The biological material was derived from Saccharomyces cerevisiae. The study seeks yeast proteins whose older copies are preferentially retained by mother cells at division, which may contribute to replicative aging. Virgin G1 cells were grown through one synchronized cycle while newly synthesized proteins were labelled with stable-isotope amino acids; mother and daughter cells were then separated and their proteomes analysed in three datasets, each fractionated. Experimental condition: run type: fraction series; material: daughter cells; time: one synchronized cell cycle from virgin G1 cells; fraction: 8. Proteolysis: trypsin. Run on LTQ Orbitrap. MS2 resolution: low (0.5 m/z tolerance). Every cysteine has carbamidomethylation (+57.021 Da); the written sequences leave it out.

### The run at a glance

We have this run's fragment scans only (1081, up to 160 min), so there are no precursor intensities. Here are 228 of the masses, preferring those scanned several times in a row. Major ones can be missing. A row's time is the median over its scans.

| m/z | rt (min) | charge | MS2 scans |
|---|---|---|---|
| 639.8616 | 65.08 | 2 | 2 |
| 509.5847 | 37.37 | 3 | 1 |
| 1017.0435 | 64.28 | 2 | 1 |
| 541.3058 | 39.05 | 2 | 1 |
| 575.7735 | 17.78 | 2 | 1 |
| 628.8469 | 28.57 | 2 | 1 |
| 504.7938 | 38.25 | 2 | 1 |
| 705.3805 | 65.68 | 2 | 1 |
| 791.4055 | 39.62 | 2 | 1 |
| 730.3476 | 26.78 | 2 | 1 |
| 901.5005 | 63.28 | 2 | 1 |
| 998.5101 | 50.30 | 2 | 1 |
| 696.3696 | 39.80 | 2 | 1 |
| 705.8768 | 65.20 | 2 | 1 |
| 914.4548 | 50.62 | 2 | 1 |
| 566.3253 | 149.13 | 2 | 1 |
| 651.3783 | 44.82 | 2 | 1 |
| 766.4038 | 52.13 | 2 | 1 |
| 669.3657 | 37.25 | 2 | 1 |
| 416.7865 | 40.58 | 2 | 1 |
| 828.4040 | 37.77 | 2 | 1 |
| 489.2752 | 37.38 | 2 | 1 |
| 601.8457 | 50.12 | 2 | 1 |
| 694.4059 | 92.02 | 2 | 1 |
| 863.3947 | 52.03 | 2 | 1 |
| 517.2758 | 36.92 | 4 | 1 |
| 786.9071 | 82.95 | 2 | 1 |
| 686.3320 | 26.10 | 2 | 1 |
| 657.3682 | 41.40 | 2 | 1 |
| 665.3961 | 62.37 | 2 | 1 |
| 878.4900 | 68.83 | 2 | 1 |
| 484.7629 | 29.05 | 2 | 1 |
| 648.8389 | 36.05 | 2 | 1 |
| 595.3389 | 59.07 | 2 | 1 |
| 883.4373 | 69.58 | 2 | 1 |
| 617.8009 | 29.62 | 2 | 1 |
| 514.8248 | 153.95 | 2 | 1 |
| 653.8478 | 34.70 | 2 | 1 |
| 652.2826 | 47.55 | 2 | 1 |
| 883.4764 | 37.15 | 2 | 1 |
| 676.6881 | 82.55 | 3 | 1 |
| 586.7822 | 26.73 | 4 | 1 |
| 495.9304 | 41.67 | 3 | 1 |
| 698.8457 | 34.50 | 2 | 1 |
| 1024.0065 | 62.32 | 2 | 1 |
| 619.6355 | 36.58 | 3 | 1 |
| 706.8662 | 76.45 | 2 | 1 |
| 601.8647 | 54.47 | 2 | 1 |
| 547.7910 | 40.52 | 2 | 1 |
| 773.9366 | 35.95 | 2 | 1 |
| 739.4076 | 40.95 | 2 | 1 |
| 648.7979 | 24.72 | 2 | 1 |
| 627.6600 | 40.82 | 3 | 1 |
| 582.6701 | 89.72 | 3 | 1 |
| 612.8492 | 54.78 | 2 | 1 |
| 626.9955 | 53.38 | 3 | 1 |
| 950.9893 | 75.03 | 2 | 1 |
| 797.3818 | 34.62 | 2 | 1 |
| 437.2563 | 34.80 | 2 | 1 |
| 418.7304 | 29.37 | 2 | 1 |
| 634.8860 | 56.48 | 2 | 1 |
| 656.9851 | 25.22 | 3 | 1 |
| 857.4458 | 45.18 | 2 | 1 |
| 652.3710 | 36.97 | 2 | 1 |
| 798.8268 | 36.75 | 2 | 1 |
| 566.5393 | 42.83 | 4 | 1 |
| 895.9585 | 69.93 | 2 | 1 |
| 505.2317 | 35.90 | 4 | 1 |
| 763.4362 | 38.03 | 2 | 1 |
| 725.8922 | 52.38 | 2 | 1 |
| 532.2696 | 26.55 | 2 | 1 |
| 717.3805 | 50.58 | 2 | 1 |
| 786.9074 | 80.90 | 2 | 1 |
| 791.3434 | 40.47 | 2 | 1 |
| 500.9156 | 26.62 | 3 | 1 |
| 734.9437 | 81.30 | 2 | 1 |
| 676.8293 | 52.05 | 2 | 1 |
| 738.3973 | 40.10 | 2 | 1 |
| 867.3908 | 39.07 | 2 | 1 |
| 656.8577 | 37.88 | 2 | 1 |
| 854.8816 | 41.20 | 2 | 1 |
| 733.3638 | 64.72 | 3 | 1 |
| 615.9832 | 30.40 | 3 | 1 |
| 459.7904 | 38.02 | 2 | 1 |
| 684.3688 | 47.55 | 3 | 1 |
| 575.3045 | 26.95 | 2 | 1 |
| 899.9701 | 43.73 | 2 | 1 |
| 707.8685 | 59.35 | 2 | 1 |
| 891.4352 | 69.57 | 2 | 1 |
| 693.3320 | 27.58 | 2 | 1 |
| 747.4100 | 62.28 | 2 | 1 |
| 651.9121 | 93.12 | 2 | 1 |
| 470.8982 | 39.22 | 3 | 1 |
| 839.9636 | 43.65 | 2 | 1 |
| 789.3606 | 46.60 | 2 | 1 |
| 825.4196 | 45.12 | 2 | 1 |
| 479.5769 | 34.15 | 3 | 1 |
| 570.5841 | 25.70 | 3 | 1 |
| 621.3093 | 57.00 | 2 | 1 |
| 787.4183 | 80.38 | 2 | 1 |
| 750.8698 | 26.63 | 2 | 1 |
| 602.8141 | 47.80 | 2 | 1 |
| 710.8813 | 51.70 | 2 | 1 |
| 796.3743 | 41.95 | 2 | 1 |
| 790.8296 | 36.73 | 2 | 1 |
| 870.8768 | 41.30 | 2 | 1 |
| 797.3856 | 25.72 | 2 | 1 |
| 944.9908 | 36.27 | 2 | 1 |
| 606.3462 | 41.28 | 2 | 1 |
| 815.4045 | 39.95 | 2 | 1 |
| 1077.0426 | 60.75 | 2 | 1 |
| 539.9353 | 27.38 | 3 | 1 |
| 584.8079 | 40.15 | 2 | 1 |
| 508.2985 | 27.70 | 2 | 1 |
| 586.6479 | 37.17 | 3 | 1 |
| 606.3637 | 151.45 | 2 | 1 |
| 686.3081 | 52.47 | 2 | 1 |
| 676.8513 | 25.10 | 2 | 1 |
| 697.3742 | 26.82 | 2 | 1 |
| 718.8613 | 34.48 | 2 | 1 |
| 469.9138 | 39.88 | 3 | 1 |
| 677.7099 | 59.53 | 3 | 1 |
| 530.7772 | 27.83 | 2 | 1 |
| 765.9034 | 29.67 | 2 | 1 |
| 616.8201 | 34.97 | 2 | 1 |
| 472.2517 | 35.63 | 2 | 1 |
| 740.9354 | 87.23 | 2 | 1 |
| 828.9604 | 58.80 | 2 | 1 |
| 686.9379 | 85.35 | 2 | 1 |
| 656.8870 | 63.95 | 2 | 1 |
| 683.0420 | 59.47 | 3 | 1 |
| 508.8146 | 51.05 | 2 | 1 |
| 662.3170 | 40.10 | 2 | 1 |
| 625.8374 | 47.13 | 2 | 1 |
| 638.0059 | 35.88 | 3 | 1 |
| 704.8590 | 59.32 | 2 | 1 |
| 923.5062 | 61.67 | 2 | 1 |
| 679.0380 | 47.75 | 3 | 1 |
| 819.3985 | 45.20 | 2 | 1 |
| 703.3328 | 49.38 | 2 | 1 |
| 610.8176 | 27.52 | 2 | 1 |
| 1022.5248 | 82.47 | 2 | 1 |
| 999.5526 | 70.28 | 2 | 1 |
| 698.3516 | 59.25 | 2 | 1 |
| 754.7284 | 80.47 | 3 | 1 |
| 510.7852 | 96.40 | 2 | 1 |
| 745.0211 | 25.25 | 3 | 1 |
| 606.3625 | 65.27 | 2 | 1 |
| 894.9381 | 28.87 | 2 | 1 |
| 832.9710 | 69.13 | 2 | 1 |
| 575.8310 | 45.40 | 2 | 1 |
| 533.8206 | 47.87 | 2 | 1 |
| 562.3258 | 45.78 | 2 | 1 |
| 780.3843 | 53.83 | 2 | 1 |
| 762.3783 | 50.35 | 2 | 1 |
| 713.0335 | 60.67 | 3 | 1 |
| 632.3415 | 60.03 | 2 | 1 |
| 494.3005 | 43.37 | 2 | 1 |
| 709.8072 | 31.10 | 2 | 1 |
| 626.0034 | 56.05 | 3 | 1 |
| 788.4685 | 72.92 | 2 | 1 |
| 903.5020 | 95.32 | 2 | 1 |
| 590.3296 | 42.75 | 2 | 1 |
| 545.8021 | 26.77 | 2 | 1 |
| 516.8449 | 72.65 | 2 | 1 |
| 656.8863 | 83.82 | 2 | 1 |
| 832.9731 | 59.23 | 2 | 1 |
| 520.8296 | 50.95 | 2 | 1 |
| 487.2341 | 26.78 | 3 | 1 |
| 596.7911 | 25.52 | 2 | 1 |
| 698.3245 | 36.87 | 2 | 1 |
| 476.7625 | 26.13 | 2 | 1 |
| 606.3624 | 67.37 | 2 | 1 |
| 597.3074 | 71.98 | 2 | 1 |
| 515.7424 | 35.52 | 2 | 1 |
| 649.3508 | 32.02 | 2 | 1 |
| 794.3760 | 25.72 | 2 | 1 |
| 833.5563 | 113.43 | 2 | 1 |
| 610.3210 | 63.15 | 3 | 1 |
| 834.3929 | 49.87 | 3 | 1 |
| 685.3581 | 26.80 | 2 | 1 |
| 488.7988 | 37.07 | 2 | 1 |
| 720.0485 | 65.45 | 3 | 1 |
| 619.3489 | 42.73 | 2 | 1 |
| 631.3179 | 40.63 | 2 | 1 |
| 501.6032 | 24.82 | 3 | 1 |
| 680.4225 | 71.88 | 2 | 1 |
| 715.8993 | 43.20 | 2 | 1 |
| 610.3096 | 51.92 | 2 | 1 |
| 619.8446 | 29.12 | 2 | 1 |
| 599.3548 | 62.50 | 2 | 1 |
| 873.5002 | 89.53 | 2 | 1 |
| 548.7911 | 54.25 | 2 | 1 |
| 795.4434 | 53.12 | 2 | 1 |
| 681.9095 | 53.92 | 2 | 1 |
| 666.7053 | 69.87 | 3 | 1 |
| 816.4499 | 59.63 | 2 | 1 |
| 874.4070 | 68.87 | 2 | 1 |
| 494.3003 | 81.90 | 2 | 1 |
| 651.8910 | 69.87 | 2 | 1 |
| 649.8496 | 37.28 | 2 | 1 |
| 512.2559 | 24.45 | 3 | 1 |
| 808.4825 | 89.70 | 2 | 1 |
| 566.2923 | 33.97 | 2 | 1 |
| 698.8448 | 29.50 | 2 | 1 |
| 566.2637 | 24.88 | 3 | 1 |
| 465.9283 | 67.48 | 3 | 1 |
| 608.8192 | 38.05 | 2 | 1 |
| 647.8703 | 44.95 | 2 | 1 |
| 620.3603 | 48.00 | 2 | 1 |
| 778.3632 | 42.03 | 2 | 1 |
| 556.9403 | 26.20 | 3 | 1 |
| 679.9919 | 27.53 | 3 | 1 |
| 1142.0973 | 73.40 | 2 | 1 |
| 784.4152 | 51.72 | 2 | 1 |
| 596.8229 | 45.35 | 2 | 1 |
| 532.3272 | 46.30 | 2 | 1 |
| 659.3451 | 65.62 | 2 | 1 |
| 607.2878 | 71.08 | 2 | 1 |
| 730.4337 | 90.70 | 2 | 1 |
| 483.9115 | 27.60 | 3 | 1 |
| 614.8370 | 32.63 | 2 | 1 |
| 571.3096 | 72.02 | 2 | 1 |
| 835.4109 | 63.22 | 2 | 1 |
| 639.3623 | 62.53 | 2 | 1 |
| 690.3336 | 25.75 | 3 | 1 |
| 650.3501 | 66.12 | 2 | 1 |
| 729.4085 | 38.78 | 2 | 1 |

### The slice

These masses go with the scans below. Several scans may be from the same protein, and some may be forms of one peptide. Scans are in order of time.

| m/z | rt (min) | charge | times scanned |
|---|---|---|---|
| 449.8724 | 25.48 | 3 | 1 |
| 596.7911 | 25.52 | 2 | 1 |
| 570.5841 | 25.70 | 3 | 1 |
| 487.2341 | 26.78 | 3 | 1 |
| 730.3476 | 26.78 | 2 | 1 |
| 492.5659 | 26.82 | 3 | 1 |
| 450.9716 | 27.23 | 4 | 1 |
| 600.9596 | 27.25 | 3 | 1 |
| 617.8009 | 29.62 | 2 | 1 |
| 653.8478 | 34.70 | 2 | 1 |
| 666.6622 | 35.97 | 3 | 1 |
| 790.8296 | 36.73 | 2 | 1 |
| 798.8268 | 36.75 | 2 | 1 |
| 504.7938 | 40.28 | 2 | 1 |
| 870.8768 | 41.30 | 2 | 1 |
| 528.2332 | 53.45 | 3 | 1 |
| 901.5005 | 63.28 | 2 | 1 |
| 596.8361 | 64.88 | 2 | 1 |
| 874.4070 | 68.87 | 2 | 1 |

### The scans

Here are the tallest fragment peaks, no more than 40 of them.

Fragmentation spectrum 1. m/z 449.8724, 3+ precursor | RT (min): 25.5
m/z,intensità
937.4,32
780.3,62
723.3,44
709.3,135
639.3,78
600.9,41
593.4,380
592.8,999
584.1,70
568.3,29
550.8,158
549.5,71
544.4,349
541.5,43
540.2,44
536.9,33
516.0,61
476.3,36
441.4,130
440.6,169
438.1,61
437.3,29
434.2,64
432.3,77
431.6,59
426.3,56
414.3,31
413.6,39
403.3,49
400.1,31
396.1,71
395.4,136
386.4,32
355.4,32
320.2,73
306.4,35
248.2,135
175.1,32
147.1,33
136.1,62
Peptide matches:
#1 YPGHIACDGETK (prob. 0.99)
Peak annotations:
147.1  y1
248.2  y2
320.2  b6 2+
355.4  y6 2+
395.4  y11 3+
400.1  b7 2+
434.2  y4
437.3  b4-H2O
544.4  y10 2+
550.8  b10 2+
568.3  b5
592.8  y11 2+
639.3  b6
709.3  y6
780.3  y7

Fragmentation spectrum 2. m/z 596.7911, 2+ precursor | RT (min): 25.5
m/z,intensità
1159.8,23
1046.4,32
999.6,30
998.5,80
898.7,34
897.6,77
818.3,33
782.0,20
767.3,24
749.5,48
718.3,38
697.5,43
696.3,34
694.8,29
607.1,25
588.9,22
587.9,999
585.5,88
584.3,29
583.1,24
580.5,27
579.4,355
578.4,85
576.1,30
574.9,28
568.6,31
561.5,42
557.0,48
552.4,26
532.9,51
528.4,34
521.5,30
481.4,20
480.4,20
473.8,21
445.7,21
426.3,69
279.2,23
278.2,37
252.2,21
Peptide matches:
#1 GHTEAGVDLCK[Label:13C(6)] (prob. 0.99)
Peak annotations:
278.2  b3-H2O
426.3  y3
568.6  y10 2+
587.9  prec-H2O 2+
697.5  y6
749.5  b8-H2O
767.3  b8
897.6  y8
898.7  y8 iso1
998.5  y9
999.6  y9 iso1

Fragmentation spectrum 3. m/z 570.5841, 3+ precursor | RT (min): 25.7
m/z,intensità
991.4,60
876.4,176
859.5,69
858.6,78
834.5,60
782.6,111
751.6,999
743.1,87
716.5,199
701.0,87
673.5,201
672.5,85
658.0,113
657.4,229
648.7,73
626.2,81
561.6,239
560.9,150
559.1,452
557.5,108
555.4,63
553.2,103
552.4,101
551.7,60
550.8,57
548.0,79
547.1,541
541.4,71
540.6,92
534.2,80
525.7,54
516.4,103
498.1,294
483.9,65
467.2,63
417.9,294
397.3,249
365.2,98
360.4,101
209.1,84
Peptide matches:
#1 AHRPEQDCFGDSYK (prob. 0.99)
Peak annotations:
209.1  b2
360.4  b6 2+
365.2  b3
397.3  y3
417.9  b7 2+
498.1  b8 2+
547.1  y13 3+
657.4  b11 2+
673.5  y11 2+
701.0  b12 2+
716.5  y6
751.6  y12 2+
782.6  b13 2+
834.5  b7
876.4  y7
991.4  y8

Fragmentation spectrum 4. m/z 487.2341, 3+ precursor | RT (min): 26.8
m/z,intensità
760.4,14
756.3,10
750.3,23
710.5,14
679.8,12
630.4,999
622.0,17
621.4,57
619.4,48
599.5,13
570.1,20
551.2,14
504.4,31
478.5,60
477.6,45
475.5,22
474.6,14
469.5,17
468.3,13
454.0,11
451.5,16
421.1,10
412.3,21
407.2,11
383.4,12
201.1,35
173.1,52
Peptide matches:
#1 TVGTHDVMDGSVNK (prob. 0.90)
Peak annotations:
173.1  a2
201.1  b2
412.3  b8-H2O 2+
504.4  y5
619.4  y6
621.4  y12-H2O 2+
630.4  y12 2+
750.3  y7

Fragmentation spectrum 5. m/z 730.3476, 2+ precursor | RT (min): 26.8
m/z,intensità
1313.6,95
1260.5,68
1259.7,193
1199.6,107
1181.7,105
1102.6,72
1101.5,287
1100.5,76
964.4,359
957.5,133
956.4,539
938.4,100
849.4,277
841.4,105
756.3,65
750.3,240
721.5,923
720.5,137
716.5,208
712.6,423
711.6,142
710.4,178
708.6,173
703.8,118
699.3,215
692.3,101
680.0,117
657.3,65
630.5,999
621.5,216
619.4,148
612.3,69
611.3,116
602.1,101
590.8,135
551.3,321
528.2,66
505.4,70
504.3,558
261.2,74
The same neutral mass as scan 4, at another charge and at about the same time. The peaks in common include scan 4's y5, y6, y7 and y12 2+.
Peptide matches:
#1 TVGTHDVMDGSVNK (prob. 0.99)
Peak annotations:
261.2  y2
504.3  y5
505.4  y5 iso1
551.3  y10 2+
611.3  b6
619.4  y6
621.5  y12-H2O 2+
630.5  y12 2+
657.3  b13 2+
680.0  y13 2+
692.3  b7-H2O
710.4  b7
721.5  prec-H2O 2+
750.3  y7
841.4  b8
849.4  y8
938.4  b9-H2O
956.4  b9
957.5  b9 iso1
964.4  y9
1100.5  b11
1101.5  y10
1102.6  y10 iso1
1199.6  b12
1259.7  y12
1260.5  y12 iso1
1313.6  b13

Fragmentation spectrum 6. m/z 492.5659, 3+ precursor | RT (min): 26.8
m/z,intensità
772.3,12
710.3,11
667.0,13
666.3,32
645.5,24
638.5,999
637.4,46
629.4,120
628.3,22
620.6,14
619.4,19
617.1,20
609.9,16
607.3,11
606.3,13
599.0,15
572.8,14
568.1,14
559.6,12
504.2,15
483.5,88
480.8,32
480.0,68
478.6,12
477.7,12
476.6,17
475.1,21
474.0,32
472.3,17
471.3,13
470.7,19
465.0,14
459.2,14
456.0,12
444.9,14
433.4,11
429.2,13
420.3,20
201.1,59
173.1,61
Peptide matches:
#1 TVGTHDVM[Oxidation]DGSVNK (prob. 0.99)
Peak annotations:
173.1  a2
201.1  b2
629.4  y12-H2O 2+
638.5  y12 2+

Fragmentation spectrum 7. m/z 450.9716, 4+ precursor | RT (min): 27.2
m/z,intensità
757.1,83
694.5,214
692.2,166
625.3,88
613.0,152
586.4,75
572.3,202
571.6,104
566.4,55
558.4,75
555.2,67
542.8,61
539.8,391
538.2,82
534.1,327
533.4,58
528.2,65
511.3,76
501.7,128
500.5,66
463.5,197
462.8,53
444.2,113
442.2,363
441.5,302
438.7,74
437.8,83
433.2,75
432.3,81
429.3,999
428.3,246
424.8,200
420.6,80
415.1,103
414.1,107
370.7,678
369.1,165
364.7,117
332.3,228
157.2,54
Peptide matches:
#1 SPNDYDDHQVLHQVK[Label:13C(6)] (prob. 0.99)
Peak annotations:
157.2  a2
332.3  y8 3+
370.7  y9 3+
414.1  b4
429.3  y7 2+
463.5  y11 3+ or b8-H2O 2+
501.7  y12 3+
539.8  y13 3+
555.2  y9 2+
572.3  y14 3+
586.4  b10 2+
613.0  y10 2+
692.2  b6
694.5  y11 2+

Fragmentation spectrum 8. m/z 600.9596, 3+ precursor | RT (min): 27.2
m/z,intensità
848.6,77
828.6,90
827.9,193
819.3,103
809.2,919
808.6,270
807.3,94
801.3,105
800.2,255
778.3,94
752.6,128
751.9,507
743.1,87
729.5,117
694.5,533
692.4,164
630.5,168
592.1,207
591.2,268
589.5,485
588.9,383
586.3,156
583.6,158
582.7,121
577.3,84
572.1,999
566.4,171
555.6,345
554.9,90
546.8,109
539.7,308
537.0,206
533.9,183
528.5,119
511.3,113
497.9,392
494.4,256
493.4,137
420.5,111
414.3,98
The same neutral mass as scan 7, at another charge and at about the same time. Recurring here: scan 7's b4, b6, b10 2+, y9 2+, y11 2+, y13 3+ and y14 3+.
Peptide matches:
#1 SPNDYDDHQVLHQVK[Label:13C(6)] (prob. 0.99)
Peak annotations:
414.3  b4
497.9  y8 2+
537.0  b9 2+
539.7  y13 3+
555.6  y9 2+
572.1  y14 3+
577.3  b5
586.3  b10 2+
630.5  y5
692.4  b6
694.5  y11 2+
729.5  y6
751.9  y12 2+
807.3  b7
809.2  y13 2+
848.6  y14-H2O 2+

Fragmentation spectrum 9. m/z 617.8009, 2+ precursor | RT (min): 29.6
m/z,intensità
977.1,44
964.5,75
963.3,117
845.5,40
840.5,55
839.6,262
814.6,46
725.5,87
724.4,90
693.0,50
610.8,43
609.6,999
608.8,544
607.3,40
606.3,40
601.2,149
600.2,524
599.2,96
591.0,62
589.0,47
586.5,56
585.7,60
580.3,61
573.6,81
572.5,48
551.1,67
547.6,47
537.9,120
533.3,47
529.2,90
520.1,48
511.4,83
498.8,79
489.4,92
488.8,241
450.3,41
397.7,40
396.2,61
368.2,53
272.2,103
Peptide matches:
#1 GSNHDDAFLPR[Label:13C(6)] (prob. 0.99)
Peak annotations:
368.2  a4
396.2  b4
488.8  y8 2+
511.4  b5
608.8  prec-H2O 2+
724.4  y6
839.6  y7
840.5  y7 iso1

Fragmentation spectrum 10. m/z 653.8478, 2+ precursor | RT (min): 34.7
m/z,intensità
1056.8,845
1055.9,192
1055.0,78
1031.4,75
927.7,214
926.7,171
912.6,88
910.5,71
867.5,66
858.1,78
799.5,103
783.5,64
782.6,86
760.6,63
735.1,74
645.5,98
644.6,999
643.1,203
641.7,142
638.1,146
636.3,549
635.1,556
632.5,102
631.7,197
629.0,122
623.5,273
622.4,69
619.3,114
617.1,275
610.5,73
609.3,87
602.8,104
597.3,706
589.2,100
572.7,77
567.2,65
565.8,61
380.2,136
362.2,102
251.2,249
Peptide matches:
#1 IHEQQFELTR[Label:13C(6)] (prob. 0.99)
Peak annotations:
251.2  b2
362.2  b3-H2O
380.2  b3
597.3  y9 2+
619.3  b5-NH3
644.6  prec-H2O 2+
782.6  y6-NH3
799.5  y6
910.5  y7-NH3
912.6  b7
927.7  y7
1056.8  y8

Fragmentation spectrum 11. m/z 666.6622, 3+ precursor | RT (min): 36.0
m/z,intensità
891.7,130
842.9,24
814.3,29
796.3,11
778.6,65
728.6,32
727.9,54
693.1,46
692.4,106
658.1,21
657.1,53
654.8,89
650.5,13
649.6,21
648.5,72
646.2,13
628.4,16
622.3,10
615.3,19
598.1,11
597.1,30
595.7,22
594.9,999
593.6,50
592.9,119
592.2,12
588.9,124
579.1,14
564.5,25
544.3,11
Peptide matches:
#1 DTPETAAQGPYGAHTVQVR (prob. 0.90)
Peak annotations:
564.5  y10 2+
588.9  y17-H2O 3+
592.9  y11 2+
594.9  b12 2+ or y17 3+
657.1  y12 2+
692.4  y13 2+
727.9  y14 2+
778.6  y15 2+
814.3  b8
842.9  y16 2+
891.7  y17 2+

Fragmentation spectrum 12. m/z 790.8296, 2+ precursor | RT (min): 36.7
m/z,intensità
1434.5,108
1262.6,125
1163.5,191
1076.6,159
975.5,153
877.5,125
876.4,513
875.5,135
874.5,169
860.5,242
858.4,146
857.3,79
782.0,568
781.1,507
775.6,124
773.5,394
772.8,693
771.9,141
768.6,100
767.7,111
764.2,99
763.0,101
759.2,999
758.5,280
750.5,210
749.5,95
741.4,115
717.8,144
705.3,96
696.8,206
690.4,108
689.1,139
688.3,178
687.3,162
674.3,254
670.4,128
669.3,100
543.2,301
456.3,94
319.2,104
Peptide matches:
#1 GMNDSTVWM[Oxidation]SHGDK (prob. 0.90)
#2 GMNDSTVW[Oxidation]MSHGDK (prob. 0.10)
Too few site-determining ions to place the modification firmly.
Peak annotations (first sequence):
319.2  y3
456.3  y4
543.2  y5
687.3  b7-H2O
688.3  b7-NH3
690.4  y6
696.8  y12 2+
705.3  b7
717.8  b13 2+
782.0  prec-H2O 2+
858.4  y7-H2O
876.4  y7
877.5  y7 iso1
975.5  y8
1076.6  y9
1163.5  y10
1262.6  b11
1434.5  b13

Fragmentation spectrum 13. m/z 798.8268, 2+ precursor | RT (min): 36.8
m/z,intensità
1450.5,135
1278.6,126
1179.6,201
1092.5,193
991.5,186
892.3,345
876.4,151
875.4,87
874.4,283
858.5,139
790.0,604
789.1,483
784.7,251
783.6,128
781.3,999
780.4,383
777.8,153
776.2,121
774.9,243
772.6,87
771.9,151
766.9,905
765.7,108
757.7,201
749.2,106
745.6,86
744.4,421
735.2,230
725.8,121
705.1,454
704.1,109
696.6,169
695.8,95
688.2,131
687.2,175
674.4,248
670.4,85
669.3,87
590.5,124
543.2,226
Compared with scan 12, the neutral mass is about 15.99 Da heavier. Recurring here: that scan's y5. Shifted by that mass, divided by the ion's charge: scan 12's b11 to 1278.6, b13 to 1450.5, b13 2+ to 725.8, y7 to 892.3, y8 to 991.5.
Peptide matches:
#1 GMNDSTVW[Oxidation]M[Oxidation]SHGDK (prob. 0.95)
Peak annotations:
543.2  y5
590.5  y10 2+
687.2  b7-H2O
705.1  y12 2+ or b7
725.8  b13 2+
790.0  prec-H2O 2+
874.4  y7-H2O
875.4  y7-H2O iso1
892.3  y7
991.5  y8
1092.5  y9
1179.6  y10
1278.6  b11
1450.5  b13

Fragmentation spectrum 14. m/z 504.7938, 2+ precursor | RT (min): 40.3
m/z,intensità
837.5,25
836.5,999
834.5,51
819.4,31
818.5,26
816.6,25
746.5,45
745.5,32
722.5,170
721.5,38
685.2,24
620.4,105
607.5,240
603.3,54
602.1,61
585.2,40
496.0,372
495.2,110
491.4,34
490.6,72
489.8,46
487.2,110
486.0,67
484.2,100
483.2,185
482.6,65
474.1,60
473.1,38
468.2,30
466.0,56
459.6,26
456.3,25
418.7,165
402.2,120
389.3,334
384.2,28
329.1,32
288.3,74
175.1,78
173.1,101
Peptide matches: unknown

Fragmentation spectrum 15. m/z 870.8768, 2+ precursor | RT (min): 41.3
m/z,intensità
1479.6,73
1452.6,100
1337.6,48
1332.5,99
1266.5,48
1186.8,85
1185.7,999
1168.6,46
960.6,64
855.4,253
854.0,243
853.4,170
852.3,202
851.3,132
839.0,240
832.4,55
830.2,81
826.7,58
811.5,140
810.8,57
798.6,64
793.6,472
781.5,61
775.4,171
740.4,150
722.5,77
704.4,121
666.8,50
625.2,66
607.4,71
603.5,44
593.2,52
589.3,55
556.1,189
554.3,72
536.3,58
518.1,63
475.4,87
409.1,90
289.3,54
Peptide matches:
#1 NM[Oxidation]FM[Oxidation]PGAQQTQADNR (prob. 0.99)
Peak annotations:
289.3  y2
409.1  b3
475.4  y4
556.1  b4
593.2  y11 2+
603.5  y5
625.2  a5
666.8  y12 2+
704.4  y6
740.4  y13 2+
781.5  b7
832.4  y7
960.6  y8
1168.6  y11-NH3
1185.7  y11
1186.8  y11 iso1
1266.5  b11
1332.5  y12
1337.6  b12
1452.6  b13
1479.6  y13

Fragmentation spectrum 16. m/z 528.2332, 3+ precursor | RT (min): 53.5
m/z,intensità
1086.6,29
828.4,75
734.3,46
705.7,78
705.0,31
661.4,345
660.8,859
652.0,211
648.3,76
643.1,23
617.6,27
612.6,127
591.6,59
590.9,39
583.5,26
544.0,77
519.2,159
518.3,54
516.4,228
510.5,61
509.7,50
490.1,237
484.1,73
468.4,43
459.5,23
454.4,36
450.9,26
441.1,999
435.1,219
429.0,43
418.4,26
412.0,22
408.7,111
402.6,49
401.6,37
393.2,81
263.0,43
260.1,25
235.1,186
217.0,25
Peptide matches:
#1 DFPHWDHETWGR (prob. 0.99)
Peak annotations:
235.1  a2
260.1  y4 2+
263.0  b2
393.2  y6 2+
408.7  y9 3+
418.4  y3
435.1  y10-H2O 3+
441.1  y10 3+
450.9  y7 2+
468.4  b7 2+
490.1  y11 3+
519.2  y4
544.0  y8 2+
583.5  b9 2+
612.6  y9 2+
648.3  y5
652.0  y10-H2O 2+
660.8  y10 2+
705.0  b11 2+
734.3  y11 2+
1086.6  y8

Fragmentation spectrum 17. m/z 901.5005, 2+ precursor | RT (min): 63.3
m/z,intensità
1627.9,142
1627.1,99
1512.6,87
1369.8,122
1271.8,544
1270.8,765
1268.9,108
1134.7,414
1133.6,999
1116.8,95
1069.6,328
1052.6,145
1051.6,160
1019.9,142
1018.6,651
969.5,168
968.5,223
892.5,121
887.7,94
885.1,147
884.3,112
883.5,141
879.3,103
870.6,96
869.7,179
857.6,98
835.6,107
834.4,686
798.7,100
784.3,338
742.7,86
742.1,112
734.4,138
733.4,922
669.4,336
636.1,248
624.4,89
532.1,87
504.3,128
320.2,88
Peptide matches: no confident match

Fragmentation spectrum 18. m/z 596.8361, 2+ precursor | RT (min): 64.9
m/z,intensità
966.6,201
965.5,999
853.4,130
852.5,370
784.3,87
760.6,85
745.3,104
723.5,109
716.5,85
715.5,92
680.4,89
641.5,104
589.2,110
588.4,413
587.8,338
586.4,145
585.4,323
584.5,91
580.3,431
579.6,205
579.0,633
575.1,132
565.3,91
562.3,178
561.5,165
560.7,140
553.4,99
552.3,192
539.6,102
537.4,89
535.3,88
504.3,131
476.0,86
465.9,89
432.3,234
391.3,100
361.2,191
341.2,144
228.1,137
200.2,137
Peptide matches:
#1 INISENLLDR[Label:13C(6)] (prob. 0.30)
Peak annotations:
200.2  a2
228.1  b2
341.2  b3
391.3  y3-H2O
504.3  y4-H2O
587.8  prec-H2O 2+
784.3  b7
852.5  y7
853.4  y7 iso1
965.5  y8
966.6  y8 iso1

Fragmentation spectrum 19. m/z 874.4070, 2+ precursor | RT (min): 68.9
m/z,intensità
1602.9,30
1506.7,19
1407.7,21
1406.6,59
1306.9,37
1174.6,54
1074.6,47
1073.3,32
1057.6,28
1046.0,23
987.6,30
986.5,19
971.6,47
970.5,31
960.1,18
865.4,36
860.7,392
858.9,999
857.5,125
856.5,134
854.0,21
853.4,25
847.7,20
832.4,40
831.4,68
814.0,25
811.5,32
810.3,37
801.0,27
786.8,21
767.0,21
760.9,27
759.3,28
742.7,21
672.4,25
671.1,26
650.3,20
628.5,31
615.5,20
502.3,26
Peptide matches:
#1 NQVTMTSPFM[Oxidation]DAYVK (prob. 0.75)
#2 NQVTM[Oxidation]TSPFMDAYVK (prob. 0.10)
Too few site-determining ions to place the modification firmly.
Peak annotations (first sequence):
858.9  b8
865.4  prec-H2O 2+
986.5  y8
1073.3  y9
1174.6  y10
1406.6  y12
1407.7  y12 iso1

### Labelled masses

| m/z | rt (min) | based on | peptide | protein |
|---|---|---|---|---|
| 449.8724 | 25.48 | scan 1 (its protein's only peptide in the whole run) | YPGHIACDGETK | YKL069W (rests on one peptide) |
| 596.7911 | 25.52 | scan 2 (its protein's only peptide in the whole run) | GHTEAGVDLCK[Label:13C(6)] | RIB3 (rests on one peptide) |
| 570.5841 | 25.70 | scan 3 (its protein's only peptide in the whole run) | AHRPEQDCFGDSYK | PDE2 (rests on one peptide) |
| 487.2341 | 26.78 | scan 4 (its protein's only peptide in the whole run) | TVGTHDVMDGSVNK | HCA4 (or a close relative) (rests on one peptide) |
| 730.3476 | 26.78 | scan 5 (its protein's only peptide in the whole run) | TVGTHDVMDGSVNK | HCA4 (or a close relative) (rests on one peptide) |
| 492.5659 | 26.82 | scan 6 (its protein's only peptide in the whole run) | TVGTHDVM[Oxidation]DGSVNK | HCA4 (or a close relative) (rests on one peptide) |
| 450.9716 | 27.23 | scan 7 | SPNDYDDHQVLHQVK[Label:13C(6)] | MYO3 |
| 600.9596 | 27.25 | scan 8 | SPNDYDDHQVLHQVK[Label:13C(6)] | MYO3 |
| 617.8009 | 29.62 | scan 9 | GSNHDDAFLPR[Label:13C(6)] | YPR148C |
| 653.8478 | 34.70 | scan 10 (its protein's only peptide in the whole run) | IHEQQFELTR[Label:13C(6)] | NUP82 (rests on one peptide) |
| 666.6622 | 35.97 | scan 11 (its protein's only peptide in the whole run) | DTPETAAQGPYGAHTVQVR | YAT1 (rests on one peptide) |
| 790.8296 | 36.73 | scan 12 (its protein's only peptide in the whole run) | GMNDSTVWM[Oxidation]SHGDK (site uncertain) | GUA1 (rests on one peptide) |
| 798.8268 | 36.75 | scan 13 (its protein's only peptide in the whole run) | GMNDSTVW[Oxidation]M[Oxidation]SHGDK | GUA1 (rests on one peptide) |
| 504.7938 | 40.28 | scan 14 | unknown | - |
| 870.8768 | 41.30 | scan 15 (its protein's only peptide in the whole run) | NM[Oxidation]FM[Oxidation]PGAQQTQADNR | ENV10 (rests on one peptide) |
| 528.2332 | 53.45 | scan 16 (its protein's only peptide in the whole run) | DFPHWDHETWGR | AAH1 (rests on one peptide) |
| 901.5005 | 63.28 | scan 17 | unknown | - |
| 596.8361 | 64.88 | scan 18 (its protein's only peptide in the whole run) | INISENLLDR[Label:13C(6)] (only a guess) | NDC80, if the peptide is right (rests on one peptide) |
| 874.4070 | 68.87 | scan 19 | NQVTMTSPFM[Oxidation]DAYVK (site uncertain) | MLS1 |